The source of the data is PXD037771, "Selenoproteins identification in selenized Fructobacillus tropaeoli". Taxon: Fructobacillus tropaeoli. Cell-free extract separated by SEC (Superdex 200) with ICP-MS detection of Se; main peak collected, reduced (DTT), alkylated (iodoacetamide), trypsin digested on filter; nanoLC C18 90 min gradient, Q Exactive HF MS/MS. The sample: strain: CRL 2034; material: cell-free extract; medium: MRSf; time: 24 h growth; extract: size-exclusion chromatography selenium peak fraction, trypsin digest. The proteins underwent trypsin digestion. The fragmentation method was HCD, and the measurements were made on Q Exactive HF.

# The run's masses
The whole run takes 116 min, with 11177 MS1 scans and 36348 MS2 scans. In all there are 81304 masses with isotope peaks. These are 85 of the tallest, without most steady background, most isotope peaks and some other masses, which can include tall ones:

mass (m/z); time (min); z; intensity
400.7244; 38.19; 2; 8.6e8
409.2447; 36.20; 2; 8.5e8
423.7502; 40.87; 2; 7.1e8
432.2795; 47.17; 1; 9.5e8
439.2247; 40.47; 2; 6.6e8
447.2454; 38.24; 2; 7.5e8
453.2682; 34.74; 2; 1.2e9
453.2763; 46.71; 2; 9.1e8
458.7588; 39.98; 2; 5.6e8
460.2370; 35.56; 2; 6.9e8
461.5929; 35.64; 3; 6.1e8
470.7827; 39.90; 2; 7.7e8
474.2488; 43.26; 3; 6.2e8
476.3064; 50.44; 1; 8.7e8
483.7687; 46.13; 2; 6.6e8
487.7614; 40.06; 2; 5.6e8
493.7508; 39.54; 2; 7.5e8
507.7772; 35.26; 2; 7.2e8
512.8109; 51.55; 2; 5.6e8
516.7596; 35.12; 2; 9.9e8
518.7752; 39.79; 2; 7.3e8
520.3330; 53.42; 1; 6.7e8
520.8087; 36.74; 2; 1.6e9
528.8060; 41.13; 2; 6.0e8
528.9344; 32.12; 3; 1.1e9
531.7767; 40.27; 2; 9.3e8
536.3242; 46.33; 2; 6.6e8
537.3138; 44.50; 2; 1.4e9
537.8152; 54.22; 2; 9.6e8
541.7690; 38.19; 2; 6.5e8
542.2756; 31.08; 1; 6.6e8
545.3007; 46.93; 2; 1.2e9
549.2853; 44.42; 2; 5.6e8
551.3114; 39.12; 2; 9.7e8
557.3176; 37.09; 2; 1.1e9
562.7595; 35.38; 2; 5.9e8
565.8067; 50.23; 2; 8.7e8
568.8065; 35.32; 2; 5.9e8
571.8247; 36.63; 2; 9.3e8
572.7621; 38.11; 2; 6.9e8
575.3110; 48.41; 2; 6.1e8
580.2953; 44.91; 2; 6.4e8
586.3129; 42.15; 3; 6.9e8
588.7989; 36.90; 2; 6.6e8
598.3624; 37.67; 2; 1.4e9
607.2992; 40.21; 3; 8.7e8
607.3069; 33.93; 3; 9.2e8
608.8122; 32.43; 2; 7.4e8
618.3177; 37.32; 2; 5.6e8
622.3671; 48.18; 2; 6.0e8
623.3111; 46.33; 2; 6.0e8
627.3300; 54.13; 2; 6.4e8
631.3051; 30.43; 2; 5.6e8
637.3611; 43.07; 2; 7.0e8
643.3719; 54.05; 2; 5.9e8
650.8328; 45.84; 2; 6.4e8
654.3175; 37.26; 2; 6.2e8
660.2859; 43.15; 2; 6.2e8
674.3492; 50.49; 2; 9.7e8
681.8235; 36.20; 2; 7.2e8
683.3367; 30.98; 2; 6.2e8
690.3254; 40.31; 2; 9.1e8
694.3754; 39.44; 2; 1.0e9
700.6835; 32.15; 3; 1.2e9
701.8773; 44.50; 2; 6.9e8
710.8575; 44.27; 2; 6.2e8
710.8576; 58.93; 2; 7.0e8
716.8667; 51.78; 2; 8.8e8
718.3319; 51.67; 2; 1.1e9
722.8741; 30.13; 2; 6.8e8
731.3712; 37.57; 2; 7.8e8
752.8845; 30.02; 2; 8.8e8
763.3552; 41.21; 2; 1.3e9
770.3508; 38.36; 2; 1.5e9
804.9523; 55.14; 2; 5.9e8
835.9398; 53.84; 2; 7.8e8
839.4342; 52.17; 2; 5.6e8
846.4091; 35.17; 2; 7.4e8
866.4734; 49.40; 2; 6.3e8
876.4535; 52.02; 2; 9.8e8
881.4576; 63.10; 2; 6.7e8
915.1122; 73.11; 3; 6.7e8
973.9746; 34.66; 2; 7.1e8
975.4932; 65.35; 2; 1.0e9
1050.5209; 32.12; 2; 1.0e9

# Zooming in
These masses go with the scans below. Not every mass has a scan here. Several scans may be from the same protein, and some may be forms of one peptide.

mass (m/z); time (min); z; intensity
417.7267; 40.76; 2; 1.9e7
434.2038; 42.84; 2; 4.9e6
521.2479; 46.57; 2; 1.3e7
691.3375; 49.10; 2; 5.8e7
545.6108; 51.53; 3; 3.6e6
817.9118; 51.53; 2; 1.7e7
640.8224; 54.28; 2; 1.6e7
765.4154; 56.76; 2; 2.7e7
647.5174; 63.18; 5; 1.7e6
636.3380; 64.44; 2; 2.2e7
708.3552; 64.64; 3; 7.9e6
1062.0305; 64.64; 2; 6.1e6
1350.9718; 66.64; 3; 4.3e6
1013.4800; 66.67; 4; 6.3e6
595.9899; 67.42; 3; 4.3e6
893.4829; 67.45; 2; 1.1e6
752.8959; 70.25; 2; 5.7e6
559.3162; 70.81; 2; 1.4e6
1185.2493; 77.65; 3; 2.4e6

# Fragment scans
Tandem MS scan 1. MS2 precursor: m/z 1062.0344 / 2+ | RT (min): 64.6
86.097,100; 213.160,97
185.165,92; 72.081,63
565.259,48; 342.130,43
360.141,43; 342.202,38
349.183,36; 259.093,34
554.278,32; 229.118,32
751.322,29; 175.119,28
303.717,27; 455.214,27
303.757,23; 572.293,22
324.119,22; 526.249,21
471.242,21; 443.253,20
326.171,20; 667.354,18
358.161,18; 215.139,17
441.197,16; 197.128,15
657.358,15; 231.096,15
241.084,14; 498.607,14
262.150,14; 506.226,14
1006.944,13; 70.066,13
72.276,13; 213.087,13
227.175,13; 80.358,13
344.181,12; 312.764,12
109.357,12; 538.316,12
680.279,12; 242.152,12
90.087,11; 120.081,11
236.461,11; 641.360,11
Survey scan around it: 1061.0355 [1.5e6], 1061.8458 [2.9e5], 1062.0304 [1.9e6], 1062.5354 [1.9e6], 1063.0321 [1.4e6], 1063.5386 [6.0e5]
Likeliest peptide: LVEETLAFDQILADSESSR (secure, 99%)
Protein: Neutral endopeptidase O (FTRO_0070370, A0A3F3H2L5)
Assignments:
72.081  immonium V
86.097  immonium L/I
120.081  immonium F
175.119  y1
185.165  a2
197.128  TL-H2O internal
213.087  ET-H2O internal
213.160  b2
215.139  TL internal
227.175  IL internal
229.118  VE internal
231.096  ET internal
241.084  EE-H2O internal
242.152  QI internal
259.093  EE internal
262.150  y2
326.171  ETL-H2O internal
342.130  EET-H2O internal
342.202  b3
344.181  ETL internal
349.183  y3
358.161  VEE internal
360.141  EET internal
443.253  a4
471.242  b4
554.278  b5-H2O
565.259  y5
572.293  b5
680.279  y6
751.322  y7

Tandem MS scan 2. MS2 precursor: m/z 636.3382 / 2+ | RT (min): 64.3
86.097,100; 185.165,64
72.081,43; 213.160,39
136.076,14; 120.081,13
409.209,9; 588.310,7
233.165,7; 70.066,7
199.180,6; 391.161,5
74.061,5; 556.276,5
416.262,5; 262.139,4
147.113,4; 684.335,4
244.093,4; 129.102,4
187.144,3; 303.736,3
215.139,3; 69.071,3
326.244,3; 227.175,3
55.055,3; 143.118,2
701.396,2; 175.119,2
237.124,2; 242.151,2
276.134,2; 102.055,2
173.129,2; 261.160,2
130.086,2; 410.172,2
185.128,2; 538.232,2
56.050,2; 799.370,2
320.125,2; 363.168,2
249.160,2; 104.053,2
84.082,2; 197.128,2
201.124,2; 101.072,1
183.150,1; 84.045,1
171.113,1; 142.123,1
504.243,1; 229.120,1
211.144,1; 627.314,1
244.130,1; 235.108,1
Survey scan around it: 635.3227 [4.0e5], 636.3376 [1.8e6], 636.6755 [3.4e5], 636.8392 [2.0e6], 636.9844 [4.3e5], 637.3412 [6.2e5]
Likeliest peptide: VIIFDGAFFDK (secure, 99%)
Protein: Neutral endopeptidase O (FTRO_0070370, A0A3F3H2L5)
Assignments:
72.081  immonium V
84.082  immonium K-NH3
86.097  immonium L/I
120.081  immonium F
129.102  y1-H2O
130.086  y1-NH3
147.113  y1
185.165  a2
199.180  II-CO internal
213.160  b2
227.175  II internal
233.165  IF-CO internal
244.093  DGA internal
244.130  y2-H2O
261.160  IF internal
262.139  y2
276.134  GAF internal
320.125  FDG internal
326.244  b3
391.161  FDGA internal
409.209  y3
410.172  FFD internal
556.276  y4
627.314  y5
684.335  y6
799.370  y7

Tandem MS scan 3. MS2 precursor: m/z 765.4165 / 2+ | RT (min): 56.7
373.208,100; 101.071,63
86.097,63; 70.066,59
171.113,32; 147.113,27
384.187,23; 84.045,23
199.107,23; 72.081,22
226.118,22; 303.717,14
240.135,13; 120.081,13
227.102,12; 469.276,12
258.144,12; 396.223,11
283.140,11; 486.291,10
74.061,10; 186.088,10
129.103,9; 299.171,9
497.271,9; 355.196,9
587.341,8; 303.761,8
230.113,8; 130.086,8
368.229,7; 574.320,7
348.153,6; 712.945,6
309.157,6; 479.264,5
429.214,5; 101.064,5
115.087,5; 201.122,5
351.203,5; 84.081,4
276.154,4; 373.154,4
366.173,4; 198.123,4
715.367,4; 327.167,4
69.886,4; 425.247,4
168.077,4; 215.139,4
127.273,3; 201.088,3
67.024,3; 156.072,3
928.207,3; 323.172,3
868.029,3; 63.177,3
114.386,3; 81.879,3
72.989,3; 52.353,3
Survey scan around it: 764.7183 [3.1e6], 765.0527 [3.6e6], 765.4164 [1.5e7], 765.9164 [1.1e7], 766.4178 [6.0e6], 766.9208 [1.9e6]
Likeliest peptide: TPQGIFAEVTLPEK (secure, 99%)
Protein: rRNA methylase (FTRO_0060190, A0A3F3HGV6)
Assignments:
70.066  immonium P
72.081  immonium V
74.061  a1
84.045  immonium E-H2O
84.081  immonium K-NH3
86.097  immonium L/I
101.071  immonium Q
120.081  immonium F
129.103  y1-H2O
130.086  y1-NH3
147.113  y1
171.113  a2
186.088  QG internal
198.123  PQ-CO internal
199.107  b2
201.088  AE internal
201.122  VT internal
215.139  TL internal
226.118  PQ internal
227.102  PE internal
258.144  y2-H2O
276.154  y2
283.140  PQG internal
299.171  a3
309.157  b3-H2O
327.167  b3
348.153  FAE internal
355.196  y3-H2O
366.173  b4-H2O
373.208  y3
384.187  b4
396.223  PQGI internal
469.276  a5
479.264  b5-H2O
486.291  y4
497.271  b5
587.341  y5

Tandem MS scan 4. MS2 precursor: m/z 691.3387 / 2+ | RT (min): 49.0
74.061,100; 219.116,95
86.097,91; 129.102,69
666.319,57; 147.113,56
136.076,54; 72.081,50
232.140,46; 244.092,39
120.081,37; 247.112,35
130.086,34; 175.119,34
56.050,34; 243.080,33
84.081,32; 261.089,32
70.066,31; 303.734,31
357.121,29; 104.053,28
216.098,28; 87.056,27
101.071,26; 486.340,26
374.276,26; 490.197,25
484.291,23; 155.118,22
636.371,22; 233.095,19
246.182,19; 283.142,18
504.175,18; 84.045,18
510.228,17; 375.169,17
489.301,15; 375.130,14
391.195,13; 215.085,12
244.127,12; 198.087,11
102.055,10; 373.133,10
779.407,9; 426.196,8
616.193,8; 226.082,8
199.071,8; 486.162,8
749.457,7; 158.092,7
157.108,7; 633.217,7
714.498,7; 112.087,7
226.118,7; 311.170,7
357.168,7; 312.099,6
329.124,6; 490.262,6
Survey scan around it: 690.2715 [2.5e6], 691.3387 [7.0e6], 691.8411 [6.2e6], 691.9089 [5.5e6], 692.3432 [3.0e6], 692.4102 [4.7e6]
Likeliest peptide: M(+15.99)VQDLIGVYDGR (probable, 90%)
Protein: Neutral endopeptidase O (FTRO_0070370, A0A3F3H2L5)
Assignments:
72.081  immonium V
84.045  immonium Q-NH3
86.097  immonium L/I
101.071  immonium Q
104.053  immonium M
112.087  immonium R-NH3
136.076  immonium Y
157.108  y1-H2O
158.092  y1-NH3
175.119  y1
219.116  a2
232.140  y2
247.112  b2
311.170  b3-CH4SO
375.169  b3
426.196  b4-CH4SO
490.197  b4
510.228  y4
666.319  y6
779.407  y7

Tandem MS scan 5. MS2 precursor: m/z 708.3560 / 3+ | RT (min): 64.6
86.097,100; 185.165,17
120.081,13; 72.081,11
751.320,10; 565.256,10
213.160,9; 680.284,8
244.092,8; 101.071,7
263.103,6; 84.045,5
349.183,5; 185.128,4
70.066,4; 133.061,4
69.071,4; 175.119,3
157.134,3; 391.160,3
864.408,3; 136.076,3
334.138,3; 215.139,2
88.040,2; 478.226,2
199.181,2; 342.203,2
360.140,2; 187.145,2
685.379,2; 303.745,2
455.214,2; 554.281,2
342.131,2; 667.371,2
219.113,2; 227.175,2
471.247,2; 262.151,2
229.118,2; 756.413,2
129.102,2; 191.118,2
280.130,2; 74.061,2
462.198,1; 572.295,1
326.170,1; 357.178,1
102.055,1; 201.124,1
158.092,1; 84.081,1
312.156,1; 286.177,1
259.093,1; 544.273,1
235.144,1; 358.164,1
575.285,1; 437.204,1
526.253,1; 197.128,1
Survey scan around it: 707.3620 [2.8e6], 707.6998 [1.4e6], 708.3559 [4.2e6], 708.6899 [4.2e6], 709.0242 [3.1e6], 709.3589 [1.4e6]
The same neutral mass as scan 1, in a different charge state and at about the same time. Shared peaks include scan 1's b4, b5, y1, y2, y3, y5, y6 and y7.
Likeliest peptide: LVEETLAFDQILADSESSR (secure, 99%)
Protein: Neutral endopeptidase O (FTRO_0070370, A0A3F3H2L5)
Assignments:
72.081  immonium V
74.061  immonium T
84.045  immonium E-H2O
86.097  immonium L/I
88.040  immonium D
101.071  immonium Q
102.055  immonium E
120.081  immonium F
157.134  LA-CO internal
158.092  y1-NH3
175.119  y1
185.128  LA internal
185.165  a2
187.145  TL-CO internal
191.118  AF-CO internal
197.128  TL-H2O internal
199.181  IL-CO internal
201.124  VE-CO internal
213.160  b2
215.139  TL internal
219.113  AF internal
227.175  IL internal
229.118  VE internal
244.092  DQ internal
259.093  EE internal
262.151  y2
263.103  FD internal
286.177  TLA internal
334.138  AFD internal
342.131  EET-H2O internal
342.203  b3
349.183  y3
357.178  DQI internal
358.164  VEE internal
360.140  EET internal
391.160  FDQ internal
462.198  AFDQ internal
471.247  b4
478.226  y4
544.273  y10-H2O++
554.281  b5-H2O
565.256  y5
572.295  b5
667.371  b6-H2O
680.284  y6
685.379  b6
751.320  y7
756.413  b7
864.408  y8

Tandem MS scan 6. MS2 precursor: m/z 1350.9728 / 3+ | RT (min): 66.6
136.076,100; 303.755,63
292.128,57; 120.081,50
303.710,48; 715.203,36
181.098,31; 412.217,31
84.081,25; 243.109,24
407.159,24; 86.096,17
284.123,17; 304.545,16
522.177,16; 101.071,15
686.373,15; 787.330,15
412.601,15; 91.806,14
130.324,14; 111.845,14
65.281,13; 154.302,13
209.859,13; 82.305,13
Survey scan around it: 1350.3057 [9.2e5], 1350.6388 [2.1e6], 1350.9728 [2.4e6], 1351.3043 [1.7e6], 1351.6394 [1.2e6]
Likeliest peptide: no confident match

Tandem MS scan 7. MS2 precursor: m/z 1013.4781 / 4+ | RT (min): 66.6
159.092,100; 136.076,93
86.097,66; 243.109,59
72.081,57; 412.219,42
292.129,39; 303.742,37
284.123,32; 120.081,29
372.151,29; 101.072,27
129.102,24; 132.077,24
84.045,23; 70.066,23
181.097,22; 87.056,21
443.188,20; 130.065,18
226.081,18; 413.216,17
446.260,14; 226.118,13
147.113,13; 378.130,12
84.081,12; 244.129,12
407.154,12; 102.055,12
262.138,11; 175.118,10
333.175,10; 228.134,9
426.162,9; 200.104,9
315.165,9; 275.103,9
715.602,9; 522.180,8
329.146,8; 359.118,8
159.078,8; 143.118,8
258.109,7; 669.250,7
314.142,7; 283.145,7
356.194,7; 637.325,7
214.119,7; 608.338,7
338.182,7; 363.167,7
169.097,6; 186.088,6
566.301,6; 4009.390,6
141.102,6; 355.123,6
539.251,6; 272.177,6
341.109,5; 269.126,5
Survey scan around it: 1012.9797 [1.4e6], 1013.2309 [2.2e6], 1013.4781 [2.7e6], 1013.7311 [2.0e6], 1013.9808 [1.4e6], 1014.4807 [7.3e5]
Likeliest peptide: YQDDFYQAVNQEWLNQAEIPADKPVTGGFYDLADK picked at isotope +2 (uncertain, 50%) or something unlisted (uncertain, 50%)
Protein: Neutral endopeptidase O (FTRO_0070370, A0A3F3H2L5), if the peptide is right
Assignments:
70.066  immonium P
72.081  immonium V
84.045  immonium E-H2O
84.081  immonium K-NH3
86.097  immonium L/I
87.056  immonium N
101.072  immonium Q
102.055  immonium E
120.081  immonium F
129.102  y1-H2O
136.076  immonium Y
141.102  PA-CO internal
147.113  y1
159.078  TG internal
159.092  immonium W
169.097  PA internal
200.104  QA internal
214.119  VN internal
228.134  LN internal
243.109  NQ internal
244.129  y2-H2O
258.109  QE internal
262.138  y2
275.103  b2-NH3
284.123  PAD internal
292.129  b2
315.165  y3-H2O
329.146  QAE internal
333.175  y3
356.194  LNQ internal
359.118  QDD internal
363.167  YQA internal
372.151  NQE internal
378.130  DDF internal
407.154  b3
412.219  PADK internal
426.162  DFY internal
443.188  NQAE internal
446.260  y4
522.180  b4
539.251  FYDL internal
608.338  PADKPV internal
669.250  b5

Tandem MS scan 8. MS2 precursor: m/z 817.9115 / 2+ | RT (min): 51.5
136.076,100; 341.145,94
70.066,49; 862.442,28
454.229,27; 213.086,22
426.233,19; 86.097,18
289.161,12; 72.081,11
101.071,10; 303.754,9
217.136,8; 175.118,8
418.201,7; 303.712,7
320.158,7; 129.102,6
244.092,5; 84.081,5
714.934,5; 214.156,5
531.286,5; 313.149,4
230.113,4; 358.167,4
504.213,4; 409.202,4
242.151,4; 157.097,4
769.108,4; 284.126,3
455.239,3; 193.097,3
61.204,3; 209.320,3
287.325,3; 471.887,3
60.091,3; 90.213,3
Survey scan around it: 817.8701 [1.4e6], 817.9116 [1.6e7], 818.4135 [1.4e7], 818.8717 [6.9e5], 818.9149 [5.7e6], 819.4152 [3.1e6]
Likeliest peptide: VGYPDQIPAYLENR (secure, 99%)
Protein: Neutral endopeptidase O (FTRO_0070370, A0A3F3H2L5)
Assignments:
70.066  immonium P
72.081  immonium V
86.097  immonium L/I
101.071  immonium Q
129.102  a2
136.076  immonium Y
157.097  b2
175.118  y1
213.086  PD internal
244.092  DQ internal
289.161  y2
320.158  b3
341.145  PDQ internal
418.201  y3
454.229  PDQI internal
531.286  y4
862.442  y7

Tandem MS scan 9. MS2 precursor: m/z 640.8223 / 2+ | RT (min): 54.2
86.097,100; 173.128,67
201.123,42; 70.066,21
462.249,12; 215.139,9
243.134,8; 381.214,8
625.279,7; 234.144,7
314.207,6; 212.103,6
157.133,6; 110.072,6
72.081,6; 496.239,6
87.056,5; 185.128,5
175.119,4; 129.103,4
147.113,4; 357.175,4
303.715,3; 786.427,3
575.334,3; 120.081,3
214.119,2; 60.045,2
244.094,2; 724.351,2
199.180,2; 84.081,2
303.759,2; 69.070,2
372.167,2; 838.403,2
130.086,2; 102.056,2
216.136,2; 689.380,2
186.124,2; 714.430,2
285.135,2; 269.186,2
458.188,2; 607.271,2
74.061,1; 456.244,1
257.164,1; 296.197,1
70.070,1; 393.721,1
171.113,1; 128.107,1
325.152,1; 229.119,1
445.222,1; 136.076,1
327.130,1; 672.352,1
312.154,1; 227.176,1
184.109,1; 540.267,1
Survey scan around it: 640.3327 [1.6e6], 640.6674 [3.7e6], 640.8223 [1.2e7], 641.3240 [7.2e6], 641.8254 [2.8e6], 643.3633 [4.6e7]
Likeliest peptide: SLLENVEDFSK (secure, 99%)
Protein: Neutral endopeptidase O (FTRO_0070370, A0A3F3H2L5)
Assignments:
60.045  a1
72.081  immonium V
84.081  immonium K-NH3
86.097  immonium L/I
87.056  immonium N
102.056  immonium E
120.081  immonium F
129.103  y1-H2O
130.086  y1-NH3
147.113  y1
173.128  a2
186.124  NV-CO internal
199.180  LL-CO internal
201.123  b2
214.119  NV internal
215.139  LE-CO internal
216.136  y2-H2O
227.176  LL internal
229.119  VE internal
234.144  y2
243.134  LE internal
244.094  EN internal
296.197  b3-H2O
314.207  b3
357.175  LEN internal
381.214  y3
456.244  LENV internal
458.188  NVED internal
496.239  y4
540.267  b5-NH3
607.271  y5-H2O
625.279  y5
724.351  y6
838.403  y7

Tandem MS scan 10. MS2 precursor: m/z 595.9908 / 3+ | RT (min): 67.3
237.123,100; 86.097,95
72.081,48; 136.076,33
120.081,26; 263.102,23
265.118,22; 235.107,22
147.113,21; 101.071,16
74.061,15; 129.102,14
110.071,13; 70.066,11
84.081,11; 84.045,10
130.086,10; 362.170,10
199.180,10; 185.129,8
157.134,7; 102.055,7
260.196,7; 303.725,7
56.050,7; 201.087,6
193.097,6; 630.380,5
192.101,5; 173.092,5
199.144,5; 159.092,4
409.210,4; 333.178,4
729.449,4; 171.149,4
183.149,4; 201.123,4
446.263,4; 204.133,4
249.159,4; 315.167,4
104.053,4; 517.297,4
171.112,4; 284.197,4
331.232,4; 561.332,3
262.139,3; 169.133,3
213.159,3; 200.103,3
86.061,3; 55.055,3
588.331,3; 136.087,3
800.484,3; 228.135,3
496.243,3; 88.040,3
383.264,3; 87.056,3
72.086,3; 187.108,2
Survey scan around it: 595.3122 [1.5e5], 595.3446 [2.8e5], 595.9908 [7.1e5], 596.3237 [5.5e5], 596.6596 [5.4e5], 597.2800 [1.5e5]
Likeliest peptide: TYLLDGWHLVQEAIK (probable, 90%)
Protein: rRNA methylase (FTRO_0060190, A0A3F3HGV6)
Assignments:
72.081  immonium V
74.061  y1++
84.045  immonium E-H2O
84.081  immonium K-NH3
86.097  immonium L/I
88.040  immonium D
101.071  immonium Q
102.055  immonium E
110.071  immonium H
129.102  y1-H2O
130.086  y1-NH3
136.076  immonium Y
147.113  y1
157.134  AI-CO internal
159.092  immonium W
173.092  EA-CO internal
185.129  AI internal
201.087  EA internal
213.159  LV internal
228.135  VQ internal
237.123  a2
260.196  y2
265.118  b2
331.232  y3
588.331  y5
800.484  y7

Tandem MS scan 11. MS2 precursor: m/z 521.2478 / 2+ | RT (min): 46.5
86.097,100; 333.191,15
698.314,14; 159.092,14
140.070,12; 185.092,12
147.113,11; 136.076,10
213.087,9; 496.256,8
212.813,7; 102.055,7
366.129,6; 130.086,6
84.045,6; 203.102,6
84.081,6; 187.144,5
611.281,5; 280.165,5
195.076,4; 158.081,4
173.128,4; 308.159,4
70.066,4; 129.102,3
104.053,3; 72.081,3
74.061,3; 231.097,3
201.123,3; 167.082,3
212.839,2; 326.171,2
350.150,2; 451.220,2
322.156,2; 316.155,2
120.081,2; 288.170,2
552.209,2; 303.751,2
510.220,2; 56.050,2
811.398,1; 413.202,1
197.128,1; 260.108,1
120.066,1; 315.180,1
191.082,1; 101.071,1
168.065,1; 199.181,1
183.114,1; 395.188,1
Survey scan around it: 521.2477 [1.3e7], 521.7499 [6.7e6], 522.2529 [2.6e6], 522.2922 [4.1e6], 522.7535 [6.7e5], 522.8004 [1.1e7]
Likeliest peptide: ETLSDYWK (secure, 99%)
Protein: Neutral endopeptidase O (FTRO_0070370, A0A3F3H2L5)
Assignments:
74.061  immonium T
84.045  immonium E-H2O
84.081  immonium K-NH3
86.097  immonium L/I
102.055  a1
129.102  y1-H2O
130.086  y1-NH3
136.076  immonium Y
147.113  y1
159.092  immonium W
173.128  LS-CO internal
183.114  LS-H2O internal
201.123  LS internal
203.102  a2
213.087  b2-H2O
231.097  b2
315.180  y2-H2O
322.156  YW-CO internal
326.171  b3-H2O
333.191  y2
350.150  YW internal
366.129  SDY internal
413.202  b4-H2O
496.256  y3
552.209  SDYW internal
611.281  y4
698.314  y5
811.398  y6

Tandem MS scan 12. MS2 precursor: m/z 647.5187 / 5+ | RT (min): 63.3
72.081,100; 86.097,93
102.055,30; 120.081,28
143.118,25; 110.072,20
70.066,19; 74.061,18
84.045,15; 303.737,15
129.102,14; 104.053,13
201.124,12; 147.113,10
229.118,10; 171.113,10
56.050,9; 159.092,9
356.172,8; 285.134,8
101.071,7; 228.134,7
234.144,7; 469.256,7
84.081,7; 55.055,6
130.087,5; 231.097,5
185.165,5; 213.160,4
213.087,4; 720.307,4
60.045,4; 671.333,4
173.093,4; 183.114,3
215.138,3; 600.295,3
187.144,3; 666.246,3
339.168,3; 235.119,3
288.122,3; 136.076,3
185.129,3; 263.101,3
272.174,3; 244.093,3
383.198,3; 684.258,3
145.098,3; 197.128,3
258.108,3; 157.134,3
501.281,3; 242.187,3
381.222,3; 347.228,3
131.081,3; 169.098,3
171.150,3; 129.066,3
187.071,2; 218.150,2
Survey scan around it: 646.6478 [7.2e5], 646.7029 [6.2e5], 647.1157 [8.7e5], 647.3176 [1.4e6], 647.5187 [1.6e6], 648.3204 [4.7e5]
Likeliest peptide: FHAIMATEEQMAEHLPDVPHGVPAFEISK picked at isotope +2 (favoured, 80%) or something unlisted (outside chance, 20%)
Protein: rRNA methylase (FTRO_0060190, A0A3F3HGV6), if the peptide is right
Assignments:
60.045  immonium S
70.066  immonium P
72.081  immonium V
74.061  y1++
84.045  immonium E-H2O
84.081  immonium K-NH3
86.097  immonium L/I
101.071  immonium Q
102.055  immonium E
104.053  immonium M
110.072  immonium H
120.081  immonium F
129.102  y1-H2O
130.087  y1-NH3
145.098  AT-CO internal
147.113  y1
157.134  AI-CO internal
169.098  PA internal
173.093  AT internal
183.114  IS-H2O internal
185.129  AI internal
197.128  VP internal
201.124  IS internal
213.087  PD internal
231.097  TE internal
234.144  y2
235.119  PH internal
258.108  EQ internal
285.134  b2
347.228  y3
356.172  b3
469.256  b4
600.295  b5
671.333  b6

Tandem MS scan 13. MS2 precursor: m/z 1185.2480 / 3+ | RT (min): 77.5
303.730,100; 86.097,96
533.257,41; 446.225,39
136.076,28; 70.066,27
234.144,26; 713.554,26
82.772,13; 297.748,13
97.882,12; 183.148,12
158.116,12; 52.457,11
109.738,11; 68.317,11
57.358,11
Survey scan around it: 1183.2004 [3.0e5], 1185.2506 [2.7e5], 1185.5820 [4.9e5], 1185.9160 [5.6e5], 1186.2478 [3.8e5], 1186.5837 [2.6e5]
Likeliest peptide: IENWDDFQAAEGQLILDSYTTPLSLTVSPDSK (uncertain, 60%) or something unlisted (uncertain, 40%)
Protein: Neutral endopeptidase O (FTRO_0070370, A0A3F3H2L5), if the peptide is right
Assignments:
70.066  immonium P
86.097  immonium L/I
136.076  immonium Y
234.144  y2
446.225  y4
533.257  y5

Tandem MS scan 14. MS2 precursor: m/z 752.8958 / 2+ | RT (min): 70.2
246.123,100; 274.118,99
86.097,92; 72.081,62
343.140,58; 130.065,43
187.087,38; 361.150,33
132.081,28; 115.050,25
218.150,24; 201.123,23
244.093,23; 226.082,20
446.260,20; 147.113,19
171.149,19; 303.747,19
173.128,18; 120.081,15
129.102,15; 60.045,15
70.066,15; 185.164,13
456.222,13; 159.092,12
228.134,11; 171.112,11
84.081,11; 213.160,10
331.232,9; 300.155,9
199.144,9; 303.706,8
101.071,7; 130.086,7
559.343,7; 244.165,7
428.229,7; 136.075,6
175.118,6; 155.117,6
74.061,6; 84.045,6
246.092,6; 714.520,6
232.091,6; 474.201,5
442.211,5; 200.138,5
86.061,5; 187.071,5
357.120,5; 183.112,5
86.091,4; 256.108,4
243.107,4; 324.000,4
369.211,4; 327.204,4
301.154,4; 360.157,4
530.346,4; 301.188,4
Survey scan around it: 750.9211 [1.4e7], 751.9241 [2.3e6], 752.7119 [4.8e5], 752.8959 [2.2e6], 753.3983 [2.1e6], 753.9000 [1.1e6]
Likeliest peptide: SWSIVQNMLDIAK (secure, 99%)
Protein: Neutral endopeptidase O (FTRO_0070370, A0A3F3H2L5)
Assignments:
60.045  a1
72.081  immonium V
84.045  immonium Q-NH3
84.081  immonium K-NH3
86.097  immonium L/I
101.071  immonium Q
129.102  y1-H2O
130.086  y1-NH3
147.113  y1
159.092  immonium W
185.164  IV-CO internal
200.138  y2-H2O
201.123  y2-NH3
213.160  IV internal
218.150  y2
228.134  VQ internal
243.107  QN internal
246.092  NM internal
246.123  a2
256.108  b2-H2O
274.118  b2
300.155  DIA internal
331.232  y3
343.140  b3-H2O
360.157  MLD internal
361.150  b3
446.260  y4
456.222  b4-H2O
474.201  NMLD internal
559.343  y5

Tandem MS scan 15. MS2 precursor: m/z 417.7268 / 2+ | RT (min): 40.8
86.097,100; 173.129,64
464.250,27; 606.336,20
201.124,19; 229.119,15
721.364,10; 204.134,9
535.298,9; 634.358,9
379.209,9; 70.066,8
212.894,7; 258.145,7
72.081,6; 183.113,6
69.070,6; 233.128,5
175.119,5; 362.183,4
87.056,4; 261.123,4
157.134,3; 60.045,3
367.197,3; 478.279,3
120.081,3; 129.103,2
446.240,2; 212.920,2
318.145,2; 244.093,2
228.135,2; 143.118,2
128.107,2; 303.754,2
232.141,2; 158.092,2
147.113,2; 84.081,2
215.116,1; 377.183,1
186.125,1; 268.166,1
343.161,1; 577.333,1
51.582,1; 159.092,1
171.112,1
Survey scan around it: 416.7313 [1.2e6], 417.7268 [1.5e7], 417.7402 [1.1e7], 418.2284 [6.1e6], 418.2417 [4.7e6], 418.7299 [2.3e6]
Likeliest peptide: IDAGVFGR (secure, 99%)
Protein: Neutral endopeptidase O (FTRO_0070370, A0A3F3H2L5)
Assignments:
72.081  immonium V
86.097  immonium L/I
120.081  immonium F
158.092  y1-NH3
175.119  y1
201.124  a2
215.116  y2-NH3
228.135  AGV internal
229.119  b2
232.141  y2
244.093  DAG internal
343.161  DAGV internal
362.183  y3-NH3
379.209  y3
478.279  y4
535.298  y5
606.336  y6
721.364  y7
Probably mixed in: SLGLPYGK (2+), giving y1 147.113, y2 204.134, b3 258.145, y3 367.197, y4 464.250, y5 577.333, y6 634.358

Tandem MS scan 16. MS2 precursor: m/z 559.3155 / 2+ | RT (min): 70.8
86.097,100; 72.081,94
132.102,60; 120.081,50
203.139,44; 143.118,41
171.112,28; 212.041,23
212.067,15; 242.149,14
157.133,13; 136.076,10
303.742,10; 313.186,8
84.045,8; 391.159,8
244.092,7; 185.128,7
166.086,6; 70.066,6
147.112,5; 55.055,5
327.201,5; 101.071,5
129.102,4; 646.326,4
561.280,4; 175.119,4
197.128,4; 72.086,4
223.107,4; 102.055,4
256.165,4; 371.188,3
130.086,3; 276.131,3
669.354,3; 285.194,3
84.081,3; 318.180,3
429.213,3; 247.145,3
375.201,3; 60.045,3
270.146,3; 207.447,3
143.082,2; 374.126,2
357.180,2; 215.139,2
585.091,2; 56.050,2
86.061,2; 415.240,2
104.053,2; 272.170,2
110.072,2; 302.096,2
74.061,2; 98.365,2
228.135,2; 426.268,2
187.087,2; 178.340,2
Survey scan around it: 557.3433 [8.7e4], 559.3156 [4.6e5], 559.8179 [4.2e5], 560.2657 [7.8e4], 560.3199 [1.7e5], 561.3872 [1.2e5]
Likeliest peptide: AVAALDQFVAL (secure, 99%)
Protein: Neutral endopeptidase O (FTRO_0070370, A0A3F3H2L5)
Assignments:
72.081  immonium V
84.045  immonium Q-NH3
86.097  immonium L/I
101.071  immonium Q
120.081  immonium F
132.102  y1
143.082  AA internal
143.118  a2
171.112  b2
185.128  y2-H2O
203.139  y2
242.149  b3
244.092  DQ internal
247.145  FV internal
256.165  AAL internal
276.131  QF internal
285.194  a4
313.186  b4
318.180  FVA internal
375.201  QFV internal
391.159  DQF internal
426.268  b5
669.354  b7

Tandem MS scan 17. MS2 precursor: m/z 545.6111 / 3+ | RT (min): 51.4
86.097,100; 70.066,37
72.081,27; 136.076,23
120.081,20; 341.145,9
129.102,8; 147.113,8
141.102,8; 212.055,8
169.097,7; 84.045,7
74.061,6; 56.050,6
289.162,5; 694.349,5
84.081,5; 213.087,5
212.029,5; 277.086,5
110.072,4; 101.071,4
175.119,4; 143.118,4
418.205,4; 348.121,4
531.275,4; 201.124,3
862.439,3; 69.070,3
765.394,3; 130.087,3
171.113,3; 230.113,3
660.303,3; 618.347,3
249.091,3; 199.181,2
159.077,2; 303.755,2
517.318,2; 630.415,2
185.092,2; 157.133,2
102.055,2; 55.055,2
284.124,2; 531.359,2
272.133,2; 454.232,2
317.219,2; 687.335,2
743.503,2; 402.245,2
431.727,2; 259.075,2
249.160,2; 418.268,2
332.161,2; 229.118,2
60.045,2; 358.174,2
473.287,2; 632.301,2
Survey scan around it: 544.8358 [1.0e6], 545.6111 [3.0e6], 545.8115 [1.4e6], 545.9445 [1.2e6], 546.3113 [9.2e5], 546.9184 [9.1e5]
Same neutral mass as scan 8, at another charge and at about the same time. Recurring here: that scan's y1, y2, y3 and y7.
Likeliest peptide: VGYPDQIPAYLENR (secure, 99%)
Protein: Neutral endopeptidase O (FTRO_0070370, A0A3F3H2L5)
Assignments:
70.066  immonium P
72.081  immonium V
84.045  immonium E-H2O
86.097  immonium L/I
101.071  immonium Q
102.055  immonium E
129.102  a2
136.076  immonium Y
141.102  PA-CO internal
169.097  PA internal
175.119  y1
185.092  PD-CO internal
213.087  PD internal
272.133  y2-NH3
289.162  y2
332.161  PAY internal
341.145  PDQ internal
418.205  y3
431.727  y7++
454.232  PDQI internal
632.301  a6
660.303  b6
694.349  y5
765.394  y6
862.439  y7

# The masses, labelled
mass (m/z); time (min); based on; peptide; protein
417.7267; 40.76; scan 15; IDAGVFGR; Neutral endopeptidase O (A0A3F3H2L5)
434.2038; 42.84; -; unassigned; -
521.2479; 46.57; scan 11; ETLSDYWK; Neutral endopeptidase O (A0A3F3H2L5)
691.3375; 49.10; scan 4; M(+15.99)VQDLIGVYDGR; Neutral endopeptidase O (A0A3F3H2L5)
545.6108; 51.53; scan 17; VGYPDQIPAYLENR; Neutral endopeptidase O (A0A3F3H2L5)
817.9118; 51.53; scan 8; VGYPDQIPAYLENR; Neutral endopeptidase O (A0A3F3H2L5)
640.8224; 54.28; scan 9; SLLENVEDFSK; Neutral endopeptidase O (A0A3F3H2L5)
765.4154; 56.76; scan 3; TPQGIFAEVTLPEK; rRNA methylase (A0A3F3HGV6)
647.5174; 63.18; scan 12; FHAIMATEEQMAEHLPDVPHGVPAFEISK picked at isotope +2 (uncertain); rRNA methylase (A0A3F3HGV6), if the peptide is right
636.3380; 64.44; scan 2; VIIFDGAFFDK; Neutral endopeptidase O (A0A3F3H2L5)
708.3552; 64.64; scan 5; LVEETLAFDQILADSESSR; Neutral endopeptidase O (A0A3F3H2L5)
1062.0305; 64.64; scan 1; LVEETLAFDQILADSESSR; Neutral endopeptidase O (A0A3F3H2L5)
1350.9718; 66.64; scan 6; unassigned; -
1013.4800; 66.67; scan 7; YQDDFYQAVNQEWLNQAEIPADKPVTGGFYDLADK picked at isotope +2 (only a guess); Neutral endopeptidase O (A0A3F3H2L5), if the peptide is right
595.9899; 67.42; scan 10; TYLLDGWHLVQEAIK; rRNA methylase (A0A3F3HGV6)
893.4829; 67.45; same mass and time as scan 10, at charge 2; TYLLDGWHLVQEAIK; rRNA methylase (A0A3F3HGV6)
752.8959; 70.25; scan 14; SWSIVQNMLDIAK; Neutral endopeptidase O (A0A3F3H2L5)
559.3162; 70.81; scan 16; AVAALDQFVAL; Neutral endopeptidase O (A0A3F3H2L5)
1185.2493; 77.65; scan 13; IENWDDFQAAEGQLILDSYTTPLSLTVSPDSK (uncertain); Neutral endopeptidase O (A0A3F3H2L5), if the peptide is right

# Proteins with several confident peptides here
- Scans 1, 2, 4, 5, 8, 9, 11, 14, 15, 16 and 17: 9 peptides of Neutral endopeptidase O (FTRO_0070370, A0A3F3H2L5). These scans cover residues 57-67, 182-208, 242-252, 267-279, 287-294, 341-352, 378-391 and 398-408 of its 628 residues. Scans 7 and 13 may belong here too.
- Scans 3 and 10: 2 peptides of rRNA methylase (FTRO_0060190, A0A3F3HGV6). These scans cover residues 29-43 and 87-100 of its 257 residues. Scan 12 may belong here too.